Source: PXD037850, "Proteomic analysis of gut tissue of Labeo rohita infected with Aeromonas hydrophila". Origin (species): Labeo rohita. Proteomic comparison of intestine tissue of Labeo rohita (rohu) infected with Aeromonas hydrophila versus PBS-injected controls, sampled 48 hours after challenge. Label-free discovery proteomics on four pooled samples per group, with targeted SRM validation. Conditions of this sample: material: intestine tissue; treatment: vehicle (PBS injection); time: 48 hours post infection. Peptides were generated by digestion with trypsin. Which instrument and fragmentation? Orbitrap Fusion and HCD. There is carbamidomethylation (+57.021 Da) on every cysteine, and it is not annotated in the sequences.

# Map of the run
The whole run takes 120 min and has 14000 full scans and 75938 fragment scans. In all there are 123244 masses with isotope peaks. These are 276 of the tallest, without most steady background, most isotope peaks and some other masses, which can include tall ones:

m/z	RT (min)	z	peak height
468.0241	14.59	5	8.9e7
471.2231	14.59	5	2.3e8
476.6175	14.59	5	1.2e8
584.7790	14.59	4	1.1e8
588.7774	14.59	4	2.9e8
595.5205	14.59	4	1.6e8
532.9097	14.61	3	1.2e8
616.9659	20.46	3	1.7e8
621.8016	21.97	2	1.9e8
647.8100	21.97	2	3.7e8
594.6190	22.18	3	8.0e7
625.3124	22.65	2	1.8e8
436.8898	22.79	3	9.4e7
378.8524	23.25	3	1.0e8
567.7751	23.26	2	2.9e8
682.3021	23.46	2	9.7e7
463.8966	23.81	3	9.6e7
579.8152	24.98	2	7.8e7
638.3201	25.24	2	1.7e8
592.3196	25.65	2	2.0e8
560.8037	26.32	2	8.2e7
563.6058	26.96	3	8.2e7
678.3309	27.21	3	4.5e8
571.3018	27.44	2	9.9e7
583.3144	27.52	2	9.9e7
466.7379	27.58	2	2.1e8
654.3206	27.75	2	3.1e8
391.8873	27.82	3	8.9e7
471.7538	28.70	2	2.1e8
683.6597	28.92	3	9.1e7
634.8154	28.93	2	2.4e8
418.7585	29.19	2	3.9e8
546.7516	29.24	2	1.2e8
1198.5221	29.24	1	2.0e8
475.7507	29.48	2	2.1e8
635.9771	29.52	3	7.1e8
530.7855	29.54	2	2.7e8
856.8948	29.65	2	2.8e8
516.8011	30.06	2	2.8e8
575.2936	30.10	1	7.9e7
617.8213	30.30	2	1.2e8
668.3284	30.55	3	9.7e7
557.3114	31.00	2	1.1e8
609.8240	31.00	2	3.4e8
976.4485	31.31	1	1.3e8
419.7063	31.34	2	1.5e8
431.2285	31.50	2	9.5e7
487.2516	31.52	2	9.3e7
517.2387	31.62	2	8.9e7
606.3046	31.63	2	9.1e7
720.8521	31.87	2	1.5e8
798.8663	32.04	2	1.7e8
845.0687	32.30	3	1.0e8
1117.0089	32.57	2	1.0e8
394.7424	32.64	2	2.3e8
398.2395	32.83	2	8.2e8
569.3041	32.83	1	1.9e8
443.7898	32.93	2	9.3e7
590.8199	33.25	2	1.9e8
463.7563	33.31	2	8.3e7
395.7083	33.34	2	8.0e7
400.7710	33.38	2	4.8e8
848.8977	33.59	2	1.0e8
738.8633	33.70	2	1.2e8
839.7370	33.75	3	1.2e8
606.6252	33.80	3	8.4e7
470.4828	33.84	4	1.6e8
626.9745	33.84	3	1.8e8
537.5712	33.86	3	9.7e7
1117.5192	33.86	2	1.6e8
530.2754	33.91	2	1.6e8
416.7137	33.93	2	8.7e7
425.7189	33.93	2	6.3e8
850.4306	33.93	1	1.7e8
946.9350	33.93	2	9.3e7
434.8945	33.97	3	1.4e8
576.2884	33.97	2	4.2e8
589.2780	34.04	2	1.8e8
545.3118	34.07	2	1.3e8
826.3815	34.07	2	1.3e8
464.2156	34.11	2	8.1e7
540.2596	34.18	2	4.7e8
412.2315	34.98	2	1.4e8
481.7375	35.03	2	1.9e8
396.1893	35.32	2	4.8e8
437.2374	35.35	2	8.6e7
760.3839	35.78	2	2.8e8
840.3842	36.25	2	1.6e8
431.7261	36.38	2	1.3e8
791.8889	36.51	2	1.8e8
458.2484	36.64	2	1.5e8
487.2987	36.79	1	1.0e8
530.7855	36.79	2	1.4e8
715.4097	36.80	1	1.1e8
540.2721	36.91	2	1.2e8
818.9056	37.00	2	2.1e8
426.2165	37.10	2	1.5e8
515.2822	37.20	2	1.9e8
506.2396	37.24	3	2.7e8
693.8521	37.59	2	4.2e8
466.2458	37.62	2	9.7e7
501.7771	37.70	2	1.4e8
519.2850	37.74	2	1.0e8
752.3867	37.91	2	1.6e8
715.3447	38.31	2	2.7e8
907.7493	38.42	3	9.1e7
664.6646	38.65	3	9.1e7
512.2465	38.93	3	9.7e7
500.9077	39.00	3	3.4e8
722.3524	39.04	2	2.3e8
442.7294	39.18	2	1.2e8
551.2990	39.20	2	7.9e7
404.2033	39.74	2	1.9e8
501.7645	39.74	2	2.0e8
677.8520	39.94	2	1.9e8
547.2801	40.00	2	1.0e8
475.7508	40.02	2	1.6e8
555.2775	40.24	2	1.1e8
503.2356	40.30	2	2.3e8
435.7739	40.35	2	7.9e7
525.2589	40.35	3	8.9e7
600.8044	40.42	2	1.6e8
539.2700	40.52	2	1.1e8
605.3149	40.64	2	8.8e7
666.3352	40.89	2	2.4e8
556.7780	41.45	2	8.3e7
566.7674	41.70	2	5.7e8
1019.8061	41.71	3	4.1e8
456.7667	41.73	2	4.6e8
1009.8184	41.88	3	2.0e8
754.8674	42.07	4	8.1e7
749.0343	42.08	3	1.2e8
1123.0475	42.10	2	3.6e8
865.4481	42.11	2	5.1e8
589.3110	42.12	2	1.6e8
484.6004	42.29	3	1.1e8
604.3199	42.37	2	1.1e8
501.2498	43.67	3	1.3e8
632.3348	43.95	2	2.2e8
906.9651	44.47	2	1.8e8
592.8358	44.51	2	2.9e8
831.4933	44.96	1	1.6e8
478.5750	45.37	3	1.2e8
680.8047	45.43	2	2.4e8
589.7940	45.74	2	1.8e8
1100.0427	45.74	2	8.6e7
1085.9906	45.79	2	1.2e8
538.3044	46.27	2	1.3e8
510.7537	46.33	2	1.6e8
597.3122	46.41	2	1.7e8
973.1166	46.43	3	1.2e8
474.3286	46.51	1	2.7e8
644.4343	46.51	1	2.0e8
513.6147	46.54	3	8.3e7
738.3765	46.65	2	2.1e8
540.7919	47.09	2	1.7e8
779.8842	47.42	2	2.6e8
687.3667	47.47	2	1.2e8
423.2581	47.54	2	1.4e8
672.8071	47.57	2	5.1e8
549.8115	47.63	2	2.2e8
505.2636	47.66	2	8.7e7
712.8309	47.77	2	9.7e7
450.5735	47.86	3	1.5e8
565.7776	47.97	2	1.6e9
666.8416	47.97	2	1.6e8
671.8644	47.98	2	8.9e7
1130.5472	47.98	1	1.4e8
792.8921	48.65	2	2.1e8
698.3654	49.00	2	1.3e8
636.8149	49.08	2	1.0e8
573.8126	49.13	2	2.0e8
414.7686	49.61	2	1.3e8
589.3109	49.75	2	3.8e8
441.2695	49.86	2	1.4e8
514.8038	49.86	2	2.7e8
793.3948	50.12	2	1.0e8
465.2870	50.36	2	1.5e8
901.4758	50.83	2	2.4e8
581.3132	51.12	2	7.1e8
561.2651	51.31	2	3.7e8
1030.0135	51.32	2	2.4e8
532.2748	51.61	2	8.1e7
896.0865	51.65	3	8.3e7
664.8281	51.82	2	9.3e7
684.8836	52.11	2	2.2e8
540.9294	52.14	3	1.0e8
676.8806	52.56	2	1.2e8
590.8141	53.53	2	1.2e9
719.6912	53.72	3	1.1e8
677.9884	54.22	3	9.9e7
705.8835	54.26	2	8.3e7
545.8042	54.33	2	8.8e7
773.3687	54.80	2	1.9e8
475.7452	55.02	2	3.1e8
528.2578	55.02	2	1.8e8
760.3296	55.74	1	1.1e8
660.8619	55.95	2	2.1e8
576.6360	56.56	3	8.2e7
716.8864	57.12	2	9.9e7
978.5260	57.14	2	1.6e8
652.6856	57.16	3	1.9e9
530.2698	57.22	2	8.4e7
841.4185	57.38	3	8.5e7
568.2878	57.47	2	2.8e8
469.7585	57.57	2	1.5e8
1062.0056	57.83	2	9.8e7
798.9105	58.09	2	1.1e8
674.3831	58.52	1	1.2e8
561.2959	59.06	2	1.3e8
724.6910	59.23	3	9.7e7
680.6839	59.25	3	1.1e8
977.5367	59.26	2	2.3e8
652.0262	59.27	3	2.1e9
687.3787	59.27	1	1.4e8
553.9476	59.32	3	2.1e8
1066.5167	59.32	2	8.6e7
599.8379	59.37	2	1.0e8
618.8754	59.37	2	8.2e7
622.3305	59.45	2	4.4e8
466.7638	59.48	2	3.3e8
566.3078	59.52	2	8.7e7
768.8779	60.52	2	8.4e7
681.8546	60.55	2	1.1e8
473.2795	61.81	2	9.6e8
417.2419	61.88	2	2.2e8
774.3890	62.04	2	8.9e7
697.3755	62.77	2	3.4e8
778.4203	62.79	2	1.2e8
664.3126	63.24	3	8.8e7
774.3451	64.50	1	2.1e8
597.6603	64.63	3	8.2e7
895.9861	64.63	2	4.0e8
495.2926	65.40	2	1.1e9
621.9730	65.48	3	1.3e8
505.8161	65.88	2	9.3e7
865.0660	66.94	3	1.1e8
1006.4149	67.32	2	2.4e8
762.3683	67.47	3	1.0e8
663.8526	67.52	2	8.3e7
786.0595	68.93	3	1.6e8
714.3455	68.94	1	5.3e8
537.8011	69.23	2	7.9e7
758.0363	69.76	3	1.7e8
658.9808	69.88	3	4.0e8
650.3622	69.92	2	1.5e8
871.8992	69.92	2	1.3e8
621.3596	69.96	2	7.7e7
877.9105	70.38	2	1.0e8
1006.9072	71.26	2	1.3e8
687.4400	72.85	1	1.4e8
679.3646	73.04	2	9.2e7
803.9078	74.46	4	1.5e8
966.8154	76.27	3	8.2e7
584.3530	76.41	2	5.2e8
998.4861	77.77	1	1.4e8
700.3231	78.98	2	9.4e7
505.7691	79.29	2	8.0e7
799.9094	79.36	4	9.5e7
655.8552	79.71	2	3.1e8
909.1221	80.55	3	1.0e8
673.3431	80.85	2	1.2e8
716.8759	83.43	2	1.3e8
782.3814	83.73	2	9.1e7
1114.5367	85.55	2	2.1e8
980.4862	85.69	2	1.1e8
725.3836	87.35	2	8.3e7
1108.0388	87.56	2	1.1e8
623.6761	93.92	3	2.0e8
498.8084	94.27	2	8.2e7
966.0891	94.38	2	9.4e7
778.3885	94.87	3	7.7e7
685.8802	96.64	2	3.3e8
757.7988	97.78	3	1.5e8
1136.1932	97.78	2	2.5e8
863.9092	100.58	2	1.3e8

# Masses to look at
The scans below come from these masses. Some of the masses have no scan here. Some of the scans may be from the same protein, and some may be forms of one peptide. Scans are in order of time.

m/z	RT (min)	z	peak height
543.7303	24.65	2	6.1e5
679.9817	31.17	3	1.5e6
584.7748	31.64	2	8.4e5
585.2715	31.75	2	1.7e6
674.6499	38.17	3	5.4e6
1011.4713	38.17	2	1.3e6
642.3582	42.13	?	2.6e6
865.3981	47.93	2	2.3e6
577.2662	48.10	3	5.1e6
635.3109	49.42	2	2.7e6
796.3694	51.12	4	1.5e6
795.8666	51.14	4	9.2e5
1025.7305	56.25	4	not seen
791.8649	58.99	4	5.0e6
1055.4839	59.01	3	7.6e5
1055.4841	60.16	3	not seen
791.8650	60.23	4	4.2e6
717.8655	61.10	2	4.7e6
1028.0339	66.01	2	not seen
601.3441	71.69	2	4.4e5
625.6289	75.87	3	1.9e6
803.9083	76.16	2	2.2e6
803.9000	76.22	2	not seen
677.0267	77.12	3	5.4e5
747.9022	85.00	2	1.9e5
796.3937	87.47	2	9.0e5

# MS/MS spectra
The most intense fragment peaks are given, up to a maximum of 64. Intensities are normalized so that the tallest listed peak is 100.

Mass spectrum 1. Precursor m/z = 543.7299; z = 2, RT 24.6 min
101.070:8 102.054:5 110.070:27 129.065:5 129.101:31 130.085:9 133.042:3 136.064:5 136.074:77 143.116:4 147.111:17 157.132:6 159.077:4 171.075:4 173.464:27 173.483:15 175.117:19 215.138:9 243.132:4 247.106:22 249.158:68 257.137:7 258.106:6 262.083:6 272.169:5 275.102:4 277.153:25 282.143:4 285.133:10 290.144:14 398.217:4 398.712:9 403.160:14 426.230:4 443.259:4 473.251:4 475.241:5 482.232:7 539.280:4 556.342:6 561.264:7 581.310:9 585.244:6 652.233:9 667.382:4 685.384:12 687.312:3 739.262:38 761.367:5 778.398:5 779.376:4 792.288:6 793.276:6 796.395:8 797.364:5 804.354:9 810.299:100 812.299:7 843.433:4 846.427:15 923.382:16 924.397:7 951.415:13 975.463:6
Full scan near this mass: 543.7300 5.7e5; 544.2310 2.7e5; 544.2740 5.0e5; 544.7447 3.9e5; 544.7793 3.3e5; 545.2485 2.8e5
Best hit: YLASCSDDR
Confidence: 99%
Marked peaks: {"y1+": 175.117, "y2+": 290.144, "y5+": 652.233, "y6+": 739.262, "y7+": 810.299, "y8+": 923.382, "b2+": 277.153, "y7-H2O+": 792.288, "y7-NH3+": 793.276, "a2+": 249.158, "internal-AS": 159.077, "imm C(cam)": 133.042, "imm Y": 136.074}

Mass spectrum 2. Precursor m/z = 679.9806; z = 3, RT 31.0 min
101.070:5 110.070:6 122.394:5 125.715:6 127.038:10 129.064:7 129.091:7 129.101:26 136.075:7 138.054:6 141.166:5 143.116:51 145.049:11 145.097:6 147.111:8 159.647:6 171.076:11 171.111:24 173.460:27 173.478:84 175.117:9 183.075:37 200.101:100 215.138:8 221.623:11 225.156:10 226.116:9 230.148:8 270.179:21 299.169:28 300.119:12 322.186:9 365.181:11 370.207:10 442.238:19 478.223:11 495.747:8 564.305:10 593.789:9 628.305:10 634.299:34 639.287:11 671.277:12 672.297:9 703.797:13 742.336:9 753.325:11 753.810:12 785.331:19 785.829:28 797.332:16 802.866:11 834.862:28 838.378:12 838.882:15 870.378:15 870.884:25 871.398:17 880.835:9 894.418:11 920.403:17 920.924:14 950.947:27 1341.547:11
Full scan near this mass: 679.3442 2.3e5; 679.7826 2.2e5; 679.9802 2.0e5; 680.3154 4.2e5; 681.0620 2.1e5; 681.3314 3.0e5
Best hit: AQVAVVEGDDEKSSEEAM(+15.99)K
Confidence: 90%
Marked peaks: {"y1+": 147.111, "y3+": 365.181, "y7+": 797.332, "y12+": 1341.547, "y12++": 671.277, "y14++": 785.331, "y15++": 834.862, "y16++": 870.378, "b2+": 200.101, "b3+": 299.169, "b4+": 370.207, "y1-H2O+": 129.101, "y2-CH4SO+": 230.148, "y14-CH4SO++": 753.325, "y15-CH4SO++": 802.866, "y16-CH4SO++": 838.378, "b2-NH3+": 183.075, "internal-VAV": 270.179, "imm Q": 101.070, "y14++ isotope": 785.829, "y16-CH4SO++ isotope": 838.882, "y16++ isotope": 870.884}

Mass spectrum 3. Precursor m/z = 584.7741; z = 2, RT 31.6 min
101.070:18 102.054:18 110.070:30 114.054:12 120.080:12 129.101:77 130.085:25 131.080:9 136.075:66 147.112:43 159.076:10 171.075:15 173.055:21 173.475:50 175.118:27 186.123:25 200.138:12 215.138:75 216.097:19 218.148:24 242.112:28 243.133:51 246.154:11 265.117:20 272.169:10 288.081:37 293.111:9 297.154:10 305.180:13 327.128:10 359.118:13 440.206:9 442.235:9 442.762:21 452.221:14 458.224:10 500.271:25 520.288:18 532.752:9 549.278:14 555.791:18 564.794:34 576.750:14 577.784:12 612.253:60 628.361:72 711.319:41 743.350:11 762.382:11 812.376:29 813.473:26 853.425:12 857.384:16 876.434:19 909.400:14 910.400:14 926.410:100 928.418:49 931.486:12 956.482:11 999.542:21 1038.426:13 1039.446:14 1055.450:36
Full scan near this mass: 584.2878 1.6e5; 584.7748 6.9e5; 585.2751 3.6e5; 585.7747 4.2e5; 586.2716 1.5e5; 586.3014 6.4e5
Best hit: IENTVCYNR
Confidence: 99%
Marked peaks: {"y1+": 175.118, "y3+": 452.221, "y4+": 612.253, "y5+": 711.319, "y6+": 812.376, "y7+": 926.410, "y8+": 1055.450, "b2+": 243.133, "b4+": 458.224, "y8-NH3+": 1038.426, "b4-H2O+": 440.206, "a2+": 215.138, "imm E": 102.054, "imm Y": 136.075}

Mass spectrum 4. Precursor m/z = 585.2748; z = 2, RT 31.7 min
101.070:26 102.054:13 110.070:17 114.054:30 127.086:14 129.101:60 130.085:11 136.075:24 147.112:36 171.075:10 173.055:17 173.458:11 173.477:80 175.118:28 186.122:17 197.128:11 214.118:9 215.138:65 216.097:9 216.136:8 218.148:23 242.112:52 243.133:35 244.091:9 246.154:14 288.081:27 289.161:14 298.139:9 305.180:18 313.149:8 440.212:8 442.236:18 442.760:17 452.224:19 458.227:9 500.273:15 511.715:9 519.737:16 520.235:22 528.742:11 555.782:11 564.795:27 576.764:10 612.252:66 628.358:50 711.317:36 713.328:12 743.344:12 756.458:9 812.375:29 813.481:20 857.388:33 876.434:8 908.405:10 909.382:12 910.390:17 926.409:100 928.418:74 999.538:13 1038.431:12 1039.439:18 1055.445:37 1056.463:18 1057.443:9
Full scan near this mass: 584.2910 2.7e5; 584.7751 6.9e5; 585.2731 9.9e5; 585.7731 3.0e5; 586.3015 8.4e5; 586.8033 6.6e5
Best hit: IENTVCYNR via the M+1 peak
Confidence: 99%
Marked peaks: {"y1+": 175.118, "y2+": 289.161, "y3+": 452.224, "y4+": 612.252, "y5+": 711.317, "y6+": 812.375, "y7+": 926.409, "y8+": 1055.445, "b2+": 243.133, "b4+": 458.227, "y7-H2O+": 908.405, "y7-NH3+": 909.382, "y8-NH3+": 1038.431, "b4-H2O+": 440.212, "a2+": 215.138, "imm E": 102.054, "imm Y": 136.075, "y7-NH3+ isotope": 910.390, "y8-NH3+ isotope": 1039.439}

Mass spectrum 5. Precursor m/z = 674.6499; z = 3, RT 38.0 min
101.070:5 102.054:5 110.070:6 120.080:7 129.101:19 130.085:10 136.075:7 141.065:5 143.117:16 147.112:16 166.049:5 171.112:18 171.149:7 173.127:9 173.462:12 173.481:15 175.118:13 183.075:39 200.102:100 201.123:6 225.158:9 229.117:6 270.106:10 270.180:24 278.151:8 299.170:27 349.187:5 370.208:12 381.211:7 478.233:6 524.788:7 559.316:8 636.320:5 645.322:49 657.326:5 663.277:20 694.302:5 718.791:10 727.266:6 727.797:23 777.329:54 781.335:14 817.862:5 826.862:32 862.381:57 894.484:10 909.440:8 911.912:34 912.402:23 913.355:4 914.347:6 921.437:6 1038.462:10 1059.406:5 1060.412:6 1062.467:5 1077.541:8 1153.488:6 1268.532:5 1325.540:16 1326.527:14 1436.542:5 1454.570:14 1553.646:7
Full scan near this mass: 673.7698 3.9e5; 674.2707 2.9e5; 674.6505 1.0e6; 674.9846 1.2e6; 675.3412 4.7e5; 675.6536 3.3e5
Compared with scan 2, this peptide measures about 15.99 Da lighter. Shared peaks include that scan's b2+, b3+, b4+ and y1+. Moved by the same mass, divided by the ion's charge: that scan's y3+ to 349.187, y7+ to 781.335, y12+ to 1325.540, y12++ to 663.277, y14++ to 777.329.
Best hit: AQVAVVEGDDEKSSEEAMK
Confidence: 99%
Marked peaks: {"y1+": 147.112, "y2+": 278.151, "y3+": 349.187, "y4+": 478.233, "y6+": 694.302, "y7+": 781.335, "y8+": 909.440, "y9+": 1038.462, "y10+": 1153.488, "y11+": 1268.532, "y12+": 1325.540, "y12++": 663.277, "y13+": 1454.570, "y13++": 727.797, "y14+": 1553.646, "y14++": 777.329, "y15++": 826.862, "y16++": 862.381, "y17++": 911.912, "b2+": 200.102, "b3+": 299.170, "b4+": 370.208, "y1-H2O+": 129.101, "y1-NH3+": 130.085, "y13-H2O++": 718.791, "y15-H2O++": 817.862, "b2-NH3+": 183.075, "internal-VA-CO": 143.117, "internal-VA": 171.112, "internal-VE-CO": 201.123, "internal-VE": 229.117, "internal-VAV": 270.180, "imm Q": 101.070, "imm E": 102.054}

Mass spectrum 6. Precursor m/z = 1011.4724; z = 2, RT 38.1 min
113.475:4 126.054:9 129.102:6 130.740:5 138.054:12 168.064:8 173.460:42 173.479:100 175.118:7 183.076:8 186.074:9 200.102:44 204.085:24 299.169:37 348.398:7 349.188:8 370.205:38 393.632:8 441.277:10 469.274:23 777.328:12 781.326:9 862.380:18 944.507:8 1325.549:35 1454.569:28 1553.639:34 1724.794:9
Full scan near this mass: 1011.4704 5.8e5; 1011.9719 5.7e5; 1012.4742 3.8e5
The same neutral mass as scan 5, in a different charge state and at about the same time. Recurring here: that scan's b4+, y3+, y7+, y12+, y13+, y14+, y14++ and y16++.
Best hit: AQVAVVEGDDEKSSEEAMK
Confidence: 90%
Marked peaks: {"y3+": 349.188, "y7+": 781.326, "y12+": 1325.549, "y13+": 1454.569, "y14+": 1553.639, "y14++": 777.328, "y16++": 862.380, "b2+": 200.102, "b3+": 299.169, "b4+": 370.205, "b5+": 469.274, "y1-H2O+": 129.102, "b2-NH3+": 183.076, "a5+": 441.277}

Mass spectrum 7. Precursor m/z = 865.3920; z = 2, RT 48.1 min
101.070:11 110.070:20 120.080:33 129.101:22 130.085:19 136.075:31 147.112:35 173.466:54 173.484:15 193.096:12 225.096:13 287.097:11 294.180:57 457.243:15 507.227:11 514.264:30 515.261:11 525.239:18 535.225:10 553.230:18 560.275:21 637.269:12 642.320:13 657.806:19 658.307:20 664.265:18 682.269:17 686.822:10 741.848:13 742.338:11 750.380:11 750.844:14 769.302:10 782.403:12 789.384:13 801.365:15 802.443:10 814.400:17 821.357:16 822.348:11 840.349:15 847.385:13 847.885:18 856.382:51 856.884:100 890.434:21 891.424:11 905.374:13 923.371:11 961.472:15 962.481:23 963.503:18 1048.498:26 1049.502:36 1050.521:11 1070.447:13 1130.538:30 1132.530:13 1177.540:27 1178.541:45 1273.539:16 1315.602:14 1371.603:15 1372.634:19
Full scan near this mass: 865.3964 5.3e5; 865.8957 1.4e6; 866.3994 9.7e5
Best hit: ETQGHESATFQGYFK
Confidence: 99%
Marked peaks: {"y1+": 147.112, "y2+": 294.180, "y3+": 457.243, "y4+": 514.264, "y5+": 642.320, "y6+": 789.384, "y7+": 890.434, "y8+": 961.472, "y9+": 1048.498, "y10+": 1177.540, "y11++": 657.806, "y12+": 1371.603, "b5+": 553.230, "b6+": 682.269, "b7+": 769.302, "b8+": 840.349, "b12+": 1273.539, "b12++": 637.269, "y1-H2O+": 129.101, "y1-NH3+": 130.085, "b5-H2O+": 535.225, "b6-H2O+": 664.265, "b8-H2O+": 822.348, "b9-H2O+": 923.371, "b10-H2O+": 1070.447, "a5+": 525.239, "precursor-H2O++": 856.382, "precursor-NH3++": 856.884, "imm Q": 101.070, "imm H": 110.070, "imm F": 120.080, "imm Y": 136.075, "y11++ isotope": 658.307}

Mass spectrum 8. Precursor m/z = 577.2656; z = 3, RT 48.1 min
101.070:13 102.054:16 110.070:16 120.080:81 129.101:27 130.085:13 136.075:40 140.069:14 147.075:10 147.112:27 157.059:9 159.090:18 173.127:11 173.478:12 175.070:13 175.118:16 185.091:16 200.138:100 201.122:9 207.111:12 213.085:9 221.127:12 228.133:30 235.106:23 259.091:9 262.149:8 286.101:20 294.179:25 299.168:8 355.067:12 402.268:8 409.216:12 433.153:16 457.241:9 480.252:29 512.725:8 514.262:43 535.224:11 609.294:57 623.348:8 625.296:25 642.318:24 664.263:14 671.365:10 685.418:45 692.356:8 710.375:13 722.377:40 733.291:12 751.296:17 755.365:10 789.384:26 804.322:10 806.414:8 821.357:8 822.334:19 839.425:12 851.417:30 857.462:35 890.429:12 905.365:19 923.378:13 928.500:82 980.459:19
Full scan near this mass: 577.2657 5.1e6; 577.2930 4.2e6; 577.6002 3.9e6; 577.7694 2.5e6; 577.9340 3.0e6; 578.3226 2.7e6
Same neutral mass as scan 7, in a different charge state and at about the same time. Recurring here: scan 7's y1+, y2+, y3+, y4+, y5+, y6+ and y7+.
Best hit: ETQGHESATFQGYFK
Confidence: 99%
Marked peaks: {"y1+": 147.112, "y2+": 294.179, "y3+": 457.241, "y4+": 514.262, "y5+": 642.318, "y6+": 789.384, "y7+": 890.429, "y1-H2O+": 129.101, "y1-NH3+": 130.085, "y5-NH3+": 625.296, "b2-H2O+": 213.085, "b5-H2O+": 535.224, "b6-H2O+": 664.263, "b7-H2O+": 751.296, "b8-H2O+": 822.334, "b9-H2O+": 923.378, "a1+": 102.054, "imm Q": 101.070, "imm H": 110.070, "imm F": 120.080, "imm Y": 136.075}

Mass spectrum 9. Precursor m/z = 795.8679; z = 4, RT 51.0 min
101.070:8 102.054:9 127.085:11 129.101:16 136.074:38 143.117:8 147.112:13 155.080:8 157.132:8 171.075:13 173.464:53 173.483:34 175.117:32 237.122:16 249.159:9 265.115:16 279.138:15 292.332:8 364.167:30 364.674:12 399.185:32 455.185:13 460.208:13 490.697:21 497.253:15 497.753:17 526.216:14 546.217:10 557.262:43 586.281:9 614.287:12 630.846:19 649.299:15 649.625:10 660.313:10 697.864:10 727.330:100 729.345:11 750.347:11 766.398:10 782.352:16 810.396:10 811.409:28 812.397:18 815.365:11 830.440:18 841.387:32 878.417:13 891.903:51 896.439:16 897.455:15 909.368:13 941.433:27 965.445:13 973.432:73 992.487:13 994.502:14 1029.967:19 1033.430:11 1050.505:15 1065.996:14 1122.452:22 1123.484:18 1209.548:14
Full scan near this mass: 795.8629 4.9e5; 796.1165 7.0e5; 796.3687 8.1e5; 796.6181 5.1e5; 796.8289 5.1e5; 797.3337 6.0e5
Best hit: YTSQDEQGAAAIYTTQM(+15.99)DEHLGGSAVQHR
Confidence: 90%
Marked peaks: {"y1+": 175.117, "y8+": 811.409, "y15++": 841.387, "y16++": 891.903, "y17++": 973.432, "y17+++": 649.299, "y18++": 1029.967, "b2+": 265.115, "b11+": 1122.452, "y14-NH3++": 782.352, "y17-CH4SO++": 941.433, "b10-H2O+": 1033.430, "a2+": 237.122, "imm Q": 101.070, "imm E": 102.054, "imm Y": 136.074}

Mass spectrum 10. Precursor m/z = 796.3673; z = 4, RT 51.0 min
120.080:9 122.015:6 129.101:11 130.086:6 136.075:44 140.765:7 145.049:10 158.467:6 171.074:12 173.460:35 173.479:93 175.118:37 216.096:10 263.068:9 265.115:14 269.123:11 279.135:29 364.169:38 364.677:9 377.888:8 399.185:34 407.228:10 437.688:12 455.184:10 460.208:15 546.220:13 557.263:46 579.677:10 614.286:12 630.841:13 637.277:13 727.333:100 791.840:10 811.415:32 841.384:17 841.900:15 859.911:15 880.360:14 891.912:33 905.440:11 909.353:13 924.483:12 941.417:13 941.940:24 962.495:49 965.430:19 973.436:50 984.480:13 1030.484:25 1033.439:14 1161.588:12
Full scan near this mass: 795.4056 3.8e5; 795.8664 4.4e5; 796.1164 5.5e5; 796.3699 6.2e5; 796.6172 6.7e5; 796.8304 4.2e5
Best hit: YTSQDEQGAAAIYTTQM(+15.99)DEHLGGSAVQHR via the M+2 peak
Confidence: 85%
Marked peaks: {"y1+": 175.118, "y8+": 811.415, "y9+": 924.483, "y15++": 841.384, "y16++": 891.912, "y17++": 973.436, "b2+": 265.115, "b8+": 909.353, "y16-CH4SO++": 859.911, "internal-GSA": 216.096, "imm Y": 136.075}

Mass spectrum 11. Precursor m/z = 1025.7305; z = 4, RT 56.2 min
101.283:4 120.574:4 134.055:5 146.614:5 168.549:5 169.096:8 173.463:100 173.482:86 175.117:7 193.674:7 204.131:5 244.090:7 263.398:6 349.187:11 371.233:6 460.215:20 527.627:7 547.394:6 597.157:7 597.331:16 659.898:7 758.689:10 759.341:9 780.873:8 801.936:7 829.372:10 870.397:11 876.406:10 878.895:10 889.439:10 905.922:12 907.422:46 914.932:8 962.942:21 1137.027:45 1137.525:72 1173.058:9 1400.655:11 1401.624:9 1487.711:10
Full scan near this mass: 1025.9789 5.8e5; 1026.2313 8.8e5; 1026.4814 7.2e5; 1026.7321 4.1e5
Best hit: MGGEGPPLHPQSPQQNTAPAYQPSAASPNYHYEPEPVR
Confidence: 90%
Marked peaks: {"y1+": 175.117, "y3+": 371.233, "y5+": 597.331, "y7+": 889.439, "y11+": 1400.655, "y12+": 1487.711, "y16++": 907.422, "y20++": 1137.027, "b9+": 876.406, "b17++": 878.895, "b19++": 962.942, "b17-NH3++": 870.397, "b18-NH3++": 905.922, "internal-GGE": 244.090, "internal-PAYQ": 460.215, "y20++ isotope": 1137.525}

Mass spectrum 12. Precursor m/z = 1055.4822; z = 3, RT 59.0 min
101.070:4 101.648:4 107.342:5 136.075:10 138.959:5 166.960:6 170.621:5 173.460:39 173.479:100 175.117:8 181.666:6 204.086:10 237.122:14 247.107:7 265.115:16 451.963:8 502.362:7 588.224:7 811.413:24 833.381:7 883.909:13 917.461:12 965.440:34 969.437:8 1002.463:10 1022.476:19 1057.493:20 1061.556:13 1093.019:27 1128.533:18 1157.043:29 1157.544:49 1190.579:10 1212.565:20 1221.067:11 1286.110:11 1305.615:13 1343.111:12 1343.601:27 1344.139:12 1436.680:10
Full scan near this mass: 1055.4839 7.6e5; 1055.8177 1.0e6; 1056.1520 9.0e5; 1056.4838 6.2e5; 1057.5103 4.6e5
Relative to scan 9, the neutral mass is about 16.02 Da lighter. The peaks in common include that scan's b2+, y1+ and y8+. Moved by the same mass, divided by the ion's charge: that scan's y15++ to 833.381, y16++ to 883.909, y17++ to 965.440.
Best hit: YTSQDEQGAAAIYTTQMDEHLGGSAVQHR
Confidence: 99%
Marked peaks: {"y1+": 175.117, "y8+": 811.413, "y10+": 1061.556, "y11+": 1190.579, "y12+": 1305.615, "y13+": 1436.680, "y15++": 833.381, "y16++": 883.909, "y17++": 965.440, "y19++": 1057.493, "y20++": 1093.019, "y21++": 1128.533, "y22++": 1157.043, "y23++": 1221.067, "y25++": 1343.111, "b2+": 265.115, "y23-NH3++": 1212.565, "b2-H2O+": 247.107, "a2+": 237.122, "imm Q": 101.070, "imm Y": 136.075, "y22++ isotope": 1157.544, "y25++ isotope": 1343.601}

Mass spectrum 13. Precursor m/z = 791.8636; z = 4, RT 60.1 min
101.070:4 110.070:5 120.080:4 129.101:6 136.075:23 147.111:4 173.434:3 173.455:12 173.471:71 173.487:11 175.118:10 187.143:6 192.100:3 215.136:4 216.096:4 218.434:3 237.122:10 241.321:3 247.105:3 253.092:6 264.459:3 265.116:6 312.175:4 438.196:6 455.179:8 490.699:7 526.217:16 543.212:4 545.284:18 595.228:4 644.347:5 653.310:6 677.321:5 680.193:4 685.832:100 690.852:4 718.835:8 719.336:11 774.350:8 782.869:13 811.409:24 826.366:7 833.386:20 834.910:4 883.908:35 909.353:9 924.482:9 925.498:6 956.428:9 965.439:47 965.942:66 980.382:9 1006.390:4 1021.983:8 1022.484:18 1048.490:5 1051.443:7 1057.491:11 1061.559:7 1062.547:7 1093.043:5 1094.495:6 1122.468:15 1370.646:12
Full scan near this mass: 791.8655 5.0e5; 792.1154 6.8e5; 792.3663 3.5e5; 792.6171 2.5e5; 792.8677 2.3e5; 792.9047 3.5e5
Same neutral mass as scan 12, at another charge. The peaks in common include that scan's b2+, y1+, y8+, y10+, y15++, y16++, y17++ and y19++.
Best hit: YTSQDEQGAAAIYTTQMDEHLGGSAVQHR
Confidence: 99%
Marked peaks: {"y1+": 175.118, "y2+": 312.175, "y8+": 811.409, "y9+": 924.482, "y10+": 1061.559, "y12++": 653.310, "y13++": 718.835, "y14++": 782.869, "y15++": 833.386, "y16++": 883.908, "y17++": 965.439, "y18++": 1021.983, "y19++": 1057.491, "b2+": 265.116, "b5+": 595.228, "b8+": 909.353, "b9+": 980.382, "b11+": 1122.468, "y14-NH3++": 774.350, "y17-H2O++": 956.428, "y19-H2O++": 1048.490, "b2-H2O+": 247.105, "a2+": 237.122, "internal-GSA": 216.096, "imm Q": 101.070, "imm H": 110.070, "imm Y": 136.075, "y13++ isotope": 719.336, "y17++ isotope": 965.942, "y18++ isotope": 1022.484}

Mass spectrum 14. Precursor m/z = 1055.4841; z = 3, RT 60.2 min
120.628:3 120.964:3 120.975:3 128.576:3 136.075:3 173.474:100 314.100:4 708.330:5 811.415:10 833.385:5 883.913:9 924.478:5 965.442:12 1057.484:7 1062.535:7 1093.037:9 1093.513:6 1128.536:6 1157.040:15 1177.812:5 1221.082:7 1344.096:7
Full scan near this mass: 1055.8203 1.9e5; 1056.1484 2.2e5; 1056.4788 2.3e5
Same neutral mass as scan 13, in a different charge state and at about the same time. Recurring here: that scan's y8+, y15++, y16++ and y17++.
Best hit: YTSQDEQGAAAIYTTQMDEHLGGSAVQHR
Confidence: 90%
Marked peaks: {"y8+": 811.415, "y15++": 833.385, "y16++": 883.913, "y17++": 965.442, "y20++": 1093.037, "y21++": 1128.536, "y22++": 1157.040, "y23++": 1221.082, "imm Y": 136.075}

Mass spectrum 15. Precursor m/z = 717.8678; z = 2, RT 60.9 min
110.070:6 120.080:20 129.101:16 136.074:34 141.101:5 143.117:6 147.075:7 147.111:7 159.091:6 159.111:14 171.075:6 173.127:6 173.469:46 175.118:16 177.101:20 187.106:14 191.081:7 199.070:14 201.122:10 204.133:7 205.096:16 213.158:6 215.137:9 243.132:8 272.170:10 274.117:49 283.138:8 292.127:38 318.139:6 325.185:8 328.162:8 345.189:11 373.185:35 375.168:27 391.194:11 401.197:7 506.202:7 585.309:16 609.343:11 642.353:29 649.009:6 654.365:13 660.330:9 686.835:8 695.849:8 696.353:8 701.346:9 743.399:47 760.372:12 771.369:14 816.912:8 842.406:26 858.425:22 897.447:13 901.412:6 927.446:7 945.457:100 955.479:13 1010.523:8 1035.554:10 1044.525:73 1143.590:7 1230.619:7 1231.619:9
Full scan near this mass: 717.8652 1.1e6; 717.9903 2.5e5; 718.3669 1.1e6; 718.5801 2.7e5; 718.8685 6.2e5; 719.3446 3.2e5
Best hit: GFSVVSDTPELQR
Confidence: 99%
Marked peaks: {"y1+": 175.118, "y5+": 642.353, "y6+": 743.399, "y7+": 858.425, "y8+": 945.457, "y9+": 1044.525, "y10+": 1143.590, "y11+": 1230.619, "b2+": 205.096, "b3+": 292.127, "b4+": 391.194, "y8-H2O+": 927.446, "b3-H2O+": 274.117, "b4-H2O+": 373.185, "a2+": 177.101, "internal-SV-CO": 159.111, "internal-SV": 187.106, "internal-EL-CO": 215.137, "internal-EL": 243.132, "internal-VVSD": 401.197, "imm F": 120.080, "y11+ isotope": 1231.619}

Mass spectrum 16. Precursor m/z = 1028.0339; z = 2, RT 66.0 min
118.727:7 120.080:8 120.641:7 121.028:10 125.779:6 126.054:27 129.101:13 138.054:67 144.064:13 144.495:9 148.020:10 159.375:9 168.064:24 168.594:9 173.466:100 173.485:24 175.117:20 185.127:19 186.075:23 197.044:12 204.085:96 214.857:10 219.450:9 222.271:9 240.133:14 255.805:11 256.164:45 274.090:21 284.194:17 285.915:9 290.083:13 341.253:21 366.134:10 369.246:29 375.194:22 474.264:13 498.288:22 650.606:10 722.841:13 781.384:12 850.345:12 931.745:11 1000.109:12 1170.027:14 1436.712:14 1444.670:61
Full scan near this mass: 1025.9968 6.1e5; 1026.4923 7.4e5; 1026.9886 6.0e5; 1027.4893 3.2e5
Best hit: LAAILEPNQETCQLVNNK
Confidence: 90%
Marked peaks: {"y3+": 375.194, "y4+": 474.264, "y12+": 1444.670, "y12++": 722.841, "b2+": 185.127, "b3+": 256.164, "b4+": 369.246, "y1-H2O+": 129.101, "a4+": 341.253}

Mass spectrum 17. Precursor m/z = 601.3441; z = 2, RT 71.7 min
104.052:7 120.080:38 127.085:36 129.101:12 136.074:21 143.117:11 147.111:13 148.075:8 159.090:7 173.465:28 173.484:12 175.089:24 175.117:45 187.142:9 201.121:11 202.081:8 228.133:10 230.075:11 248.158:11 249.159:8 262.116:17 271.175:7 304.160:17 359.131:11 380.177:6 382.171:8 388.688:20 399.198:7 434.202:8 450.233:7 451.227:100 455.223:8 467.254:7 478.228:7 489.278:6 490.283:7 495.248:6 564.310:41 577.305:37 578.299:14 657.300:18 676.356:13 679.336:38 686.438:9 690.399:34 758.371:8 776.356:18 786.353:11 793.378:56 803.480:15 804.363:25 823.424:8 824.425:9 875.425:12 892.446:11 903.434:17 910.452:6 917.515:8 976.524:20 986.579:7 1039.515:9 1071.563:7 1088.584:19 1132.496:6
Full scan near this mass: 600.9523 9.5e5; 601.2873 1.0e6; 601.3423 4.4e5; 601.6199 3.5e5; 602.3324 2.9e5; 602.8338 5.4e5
Best hit: LGNNLLSELTK
Confidence: 99%
Marked peaks: {"y1+": 147.111, "y2+": 248.158, "y4+": 490.283, "y6+": 690.399, "y7+": 803.480, "y8+": 917.515, "y10+": 1088.584, "b4+": 399.198, "y1-H2O+": 129.101, "y10-NH3+": 1071.563, "b4-NH3+": 382.171, "b5-NH3+": 495.248, "b8-H2O+": 823.424, "a2+": 143.117, "b8-H2O+ isotope": 824.425}

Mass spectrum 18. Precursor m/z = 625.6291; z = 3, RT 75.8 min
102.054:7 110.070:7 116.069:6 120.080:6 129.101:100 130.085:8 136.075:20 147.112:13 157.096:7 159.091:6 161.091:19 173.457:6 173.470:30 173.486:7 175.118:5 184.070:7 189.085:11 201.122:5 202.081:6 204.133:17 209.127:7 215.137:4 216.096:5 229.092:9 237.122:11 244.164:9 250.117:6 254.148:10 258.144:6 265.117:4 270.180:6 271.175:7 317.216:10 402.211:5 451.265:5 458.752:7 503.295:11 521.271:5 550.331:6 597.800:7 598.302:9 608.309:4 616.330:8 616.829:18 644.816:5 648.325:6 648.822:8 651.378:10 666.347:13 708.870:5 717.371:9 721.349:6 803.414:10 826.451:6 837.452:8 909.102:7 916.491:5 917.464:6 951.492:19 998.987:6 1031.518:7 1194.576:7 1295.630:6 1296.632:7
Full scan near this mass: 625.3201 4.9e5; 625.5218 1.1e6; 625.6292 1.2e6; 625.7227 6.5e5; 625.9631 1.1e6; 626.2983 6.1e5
Best hit: TSNNYTYDIHYWLGK
Confidence: 99%
Marked peaks: {"y1+": 147.112, "y2+": 204.133, "y3+": 317.216, "y4+": 503.295, "y6+": 803.414, "y6++": 402.211, "y7+": 916.491, "y7++": 458.752, "y8+": 1031.518, "y9+": 1194.576, "y9++": 597.800, "y10+": 1295.630, "y10++": 648.325, "b2+": 189.085, "y1-H2O+": 129.101, "y1-NH3+": 130.085, "a2+": 161.091, "imm H": 110.070, "imm Y": 136.075, "imm W": 159.091, "y9++ isotope": 598.302, "y10++ isotope": 648.822, "y10+ isotope": 1296.632}

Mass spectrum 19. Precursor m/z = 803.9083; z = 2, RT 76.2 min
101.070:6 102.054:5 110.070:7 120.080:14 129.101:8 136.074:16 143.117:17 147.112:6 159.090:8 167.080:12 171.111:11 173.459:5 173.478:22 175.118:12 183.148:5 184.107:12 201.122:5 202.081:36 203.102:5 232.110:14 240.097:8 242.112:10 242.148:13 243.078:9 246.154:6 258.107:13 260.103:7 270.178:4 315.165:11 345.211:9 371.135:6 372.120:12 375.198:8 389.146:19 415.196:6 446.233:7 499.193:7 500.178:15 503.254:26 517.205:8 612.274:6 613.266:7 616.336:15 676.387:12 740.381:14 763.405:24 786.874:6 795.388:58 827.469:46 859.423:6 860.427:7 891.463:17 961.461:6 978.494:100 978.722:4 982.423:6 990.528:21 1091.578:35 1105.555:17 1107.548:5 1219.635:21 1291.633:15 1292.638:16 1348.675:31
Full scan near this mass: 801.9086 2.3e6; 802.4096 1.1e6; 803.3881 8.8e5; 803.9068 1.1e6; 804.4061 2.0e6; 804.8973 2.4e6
Best hit: SNIWDYPSVGQIAR via the M+1 peak
Confidence: 99%
Marked peaks: {"y1+": 175.118, "y2+": 246.154, "y8+": 827.469, "y9+": 990.528, "y10+": 1105.555, "y11+": 1291.633, "b2+": 202.081, "b3+": 315.165, "internal-IWD": 415.196, "imm Q": 101.070, "imm Y": 136.074, "imm W": 159.090, "y11+ isotope": 1292.638}

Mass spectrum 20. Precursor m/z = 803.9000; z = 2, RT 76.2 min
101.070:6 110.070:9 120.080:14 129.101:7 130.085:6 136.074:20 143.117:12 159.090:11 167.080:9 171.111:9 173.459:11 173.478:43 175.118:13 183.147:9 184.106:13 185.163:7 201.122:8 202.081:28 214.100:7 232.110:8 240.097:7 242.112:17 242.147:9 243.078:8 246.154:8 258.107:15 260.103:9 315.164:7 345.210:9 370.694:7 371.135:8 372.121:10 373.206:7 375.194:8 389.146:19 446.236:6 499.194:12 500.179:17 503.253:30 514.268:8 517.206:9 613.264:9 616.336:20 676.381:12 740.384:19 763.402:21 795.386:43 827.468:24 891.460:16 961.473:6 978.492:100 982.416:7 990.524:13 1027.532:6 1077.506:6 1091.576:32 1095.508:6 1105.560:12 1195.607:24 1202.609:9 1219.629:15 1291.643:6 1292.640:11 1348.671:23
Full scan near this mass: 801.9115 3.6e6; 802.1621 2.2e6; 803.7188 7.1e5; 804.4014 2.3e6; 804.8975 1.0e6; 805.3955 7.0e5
Best hit: SNIWDYPSVGQIAR via the M+1 peak
Confidence: 90%
Marked peaks: {"y1+": 175.118, "y2+": 246.154, "y8+": 827.468, "y9+": 990.524, "y10+": 1105.560, "y11+": 1291.643, "b2+": 202.081, "b3+": 315.164, "imm Q": 101.070, "imm Y": 136.074, "imm W": 159.090, "y11+ isotope": 1292.640}

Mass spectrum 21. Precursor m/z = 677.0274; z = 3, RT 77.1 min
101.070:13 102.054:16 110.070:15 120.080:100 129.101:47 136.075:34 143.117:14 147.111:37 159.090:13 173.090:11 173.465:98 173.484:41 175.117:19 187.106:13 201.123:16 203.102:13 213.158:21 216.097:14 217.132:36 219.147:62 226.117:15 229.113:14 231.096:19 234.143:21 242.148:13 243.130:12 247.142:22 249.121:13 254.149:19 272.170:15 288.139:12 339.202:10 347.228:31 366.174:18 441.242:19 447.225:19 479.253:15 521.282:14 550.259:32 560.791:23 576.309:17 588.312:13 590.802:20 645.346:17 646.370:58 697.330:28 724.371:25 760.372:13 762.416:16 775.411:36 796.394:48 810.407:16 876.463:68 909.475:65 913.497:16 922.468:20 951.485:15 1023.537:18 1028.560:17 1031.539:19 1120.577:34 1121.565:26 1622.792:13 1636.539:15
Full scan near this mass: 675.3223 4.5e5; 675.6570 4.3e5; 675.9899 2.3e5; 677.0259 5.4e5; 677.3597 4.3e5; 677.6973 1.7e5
Best hit: FVSPHEVLPFTEGEILSK
Confidence: 99%
Marked peaks: {"y1+": 147.111, "y2+": 234.143, "y3+": 347.228, "y6+": 646.370, "y7+": 775.411, "y8+": 876.463, "y9+": 1023.537, "y10+": 1120.577, "y10++": 560.791, "b2+": 247.142, "b6+": 697.330, "b7+": 796.394, "b8+": 909.475, "y1-H2O+": 129.101, "a2+": 219.147, "internal-VS": 187.106, "internal-LS": 201.123, "internal-TE-CO": 203.102, "internal-VL": 213.158, "internal-TE": 231.096, "internal-EI": 243.130, "internal-FT": 249.121, "internal-HEV": 366.174, "internal-PHEVL": 576.309, "imm E": 102.054, "imm H": 110.070, "imm F": 120.080}

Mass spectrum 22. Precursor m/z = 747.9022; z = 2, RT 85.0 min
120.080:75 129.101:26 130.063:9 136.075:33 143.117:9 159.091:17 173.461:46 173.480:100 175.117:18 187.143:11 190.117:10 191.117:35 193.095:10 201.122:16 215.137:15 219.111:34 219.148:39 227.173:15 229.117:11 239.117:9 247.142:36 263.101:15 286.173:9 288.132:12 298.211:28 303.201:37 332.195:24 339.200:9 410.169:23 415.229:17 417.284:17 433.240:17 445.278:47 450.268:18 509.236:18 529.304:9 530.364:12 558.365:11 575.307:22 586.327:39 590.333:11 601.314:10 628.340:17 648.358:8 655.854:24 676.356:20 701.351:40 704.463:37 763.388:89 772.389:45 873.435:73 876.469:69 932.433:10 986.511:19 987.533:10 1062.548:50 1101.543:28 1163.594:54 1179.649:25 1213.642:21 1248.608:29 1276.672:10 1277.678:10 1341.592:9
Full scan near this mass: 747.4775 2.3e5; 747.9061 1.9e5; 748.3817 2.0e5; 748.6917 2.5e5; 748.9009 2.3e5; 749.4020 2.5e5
Best hit: AFITWLSTGETIR
Confidence: 99%
Marked peaks: {"y1+": 175.117, "y5+": 575.307, "y6+": 676.356, "y7+": 763.388, "y8+": 876.469, "y9+": 1062.548, "y10+": 1163.594, "y11+": 1276.672, "b2+": 219.111, "b3+": 332.195, "b4+": 433.240, "b4-H2O+": 415.229, "a2+": 191.117, "imm F": 120.080, "imm W": 159.091, "y11+ isotope": 1277.678}

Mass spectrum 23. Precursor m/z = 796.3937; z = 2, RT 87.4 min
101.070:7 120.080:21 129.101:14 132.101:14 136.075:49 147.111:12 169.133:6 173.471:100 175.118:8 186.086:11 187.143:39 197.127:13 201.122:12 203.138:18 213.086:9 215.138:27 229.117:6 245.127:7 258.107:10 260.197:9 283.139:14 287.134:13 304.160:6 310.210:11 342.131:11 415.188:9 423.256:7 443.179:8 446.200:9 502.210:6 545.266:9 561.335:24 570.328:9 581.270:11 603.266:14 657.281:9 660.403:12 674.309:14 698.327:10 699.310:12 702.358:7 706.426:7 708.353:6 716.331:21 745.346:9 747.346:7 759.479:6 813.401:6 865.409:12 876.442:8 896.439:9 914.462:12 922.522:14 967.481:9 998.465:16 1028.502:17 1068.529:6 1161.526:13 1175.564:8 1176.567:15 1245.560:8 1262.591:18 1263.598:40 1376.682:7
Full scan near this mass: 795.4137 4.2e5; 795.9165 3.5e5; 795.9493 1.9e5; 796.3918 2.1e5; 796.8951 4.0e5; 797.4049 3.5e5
Best hit: TGQQGMLPANYVEAI
Confidence: 99%
Marked peaks: {"y1+": 132.101, "y2+": 203.138, "y6+": 708.353, "y8+": 876.442, "b3+": 287.134, "b4+": 415.188, "b7+": 716.331, "b10+": 998.465, "b11+": 1161.526, "b7-H2O+": 698.327, "b7-NH3+": 699.310, "internal-PAN": 283.139, "internal-PANY": 446.200, "internal-PANYV": 545.266, "internal-PANYVE": 674.309, "imm Q": 101.070, "imm Y": 136.075}
Likely interfering peptide: LTISFNNETFYIK, charge 2, m/z 795.41; its peaks: y1+ 147.111, b2+ 215.138, y2+ 260.197, y3+ 423.256, y4+ 570.328, y7+ 914.462, y8+ 1028.502, y9+ 1175.564, y10+ 1262.591

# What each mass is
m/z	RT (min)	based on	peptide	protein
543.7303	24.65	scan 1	YLASCSDDR	Transducin beta 2 (A0A498NA28)
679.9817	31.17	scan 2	AQVAVVEGDDEKSSEEAM(+15.99)K	Villin-1 (A0A498N8P2)
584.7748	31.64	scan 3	IENTVCYNR	Villin-1 (A0A498N8P2)
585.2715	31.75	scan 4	IENTVCYNR via the M+1 peak	Villin-1 (A0A498N8P2)
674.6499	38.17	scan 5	AQVAVVEGDDEKSSEEAMK	Villin-1 (A0A498N8P2)
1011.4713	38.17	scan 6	AQVAVVEGDDEKSSEEAMK	Villin-1 (A0A498N8P2)
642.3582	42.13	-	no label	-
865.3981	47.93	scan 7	ETQGHESATFQGYFK	Villin-1 (A0A498N8P2)
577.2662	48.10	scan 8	ETQGHESATFQGYFK	Villin-1 (A0A498N8P2)
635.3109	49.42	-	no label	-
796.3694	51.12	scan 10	YTSQDEQGAAAIYTTQM(+15.99)DEHLGGSAVQHR via the M+2 peak	Villin-1 (A0A498N8P2)
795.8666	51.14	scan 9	YTSQDEQGAAAIYTTQM(+15.99)DEHLGGSAVQHR	Villin-1 (A0A498N8P2)
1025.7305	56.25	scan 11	MGGEGPPLHPQSPQQNTAPAYQPSAASPNYHYEPEPVR	LIM and SH3 domain 1-like protein (A0A498LWE3)
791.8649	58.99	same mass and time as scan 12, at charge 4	YTSQDEQGAAAIYTTQMDEHLGGSAVQHR	Villin-1 (A0A498N8P2)
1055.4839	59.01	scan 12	YTSQDEQGAAAIYTTQMDEHLGGSAVQHR	Villin-1 (A0A498N8P2)
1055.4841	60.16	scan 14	YTSQDEQGAAAIYTTQMDEHLGGSAVQHR	Villin-1 (A0A498N8P2)
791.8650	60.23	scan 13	YTSQDEQGAAAIYTTQMDEHLGGSAVQHR	Villin-1 (A0A498N8P2)
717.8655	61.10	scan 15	GFSVVSDTPELQR	a variant or close relative of LIM and SH3 domain 1-like protein (A0A498LWE3)
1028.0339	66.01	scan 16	LAAILEPNQETCQLVNNK	Villin-1 (A0A498N8P2)
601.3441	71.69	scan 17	LGNNLLSELTK	Villin-1 (A0A498N8P2)
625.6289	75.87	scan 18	TSNNYTYDIHYWLGK	Villin-1 (A0A498N8P2)
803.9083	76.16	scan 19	SNIWDYPSVGQIAR via the M+1 peak	Villin-1 (A0A498N8P2)
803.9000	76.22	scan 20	SNIWDYPSVGQIAR via the M+1 peak	Villin-1 (A0A498N8P2)
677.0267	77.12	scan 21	FVSPHEVLPFTEGEILSK	Translation initiation factor eIF2B subunit beta (A0A498NKP3)
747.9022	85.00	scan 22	AFITWLSTGETIR	Transducin beta 2 (A0A498NA28)
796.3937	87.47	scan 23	TGQQGMLPANYVEAI	LIM and SH3 domain 1-like protein (A0A498LWE3)

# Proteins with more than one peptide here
- Scans 1 and 22: 2 peptides of Transducin beta 2 (ROHU_019954, A0A498NA28). These scans cover residues 100-108 and 146-158 of its 390 residues.
- Scans 2, 3, 4, 5, 6, 7, 8, 9, 10, 12, 13, 14, 16, 17, 18, 19 and 20: 8 peptides of Villin-1 (ROHU_036546, A0A498N8P2). These scans cover residues 74-84, 200-217, 221-234, 503-511, 696-754 and 848-866 of its 1477 residues.
- Scans 11, 15 and 23: 3 peptides of LIM and SH3 domain 1-like protein (ROHU_029262, A0A498LWE3) or of its close relatives.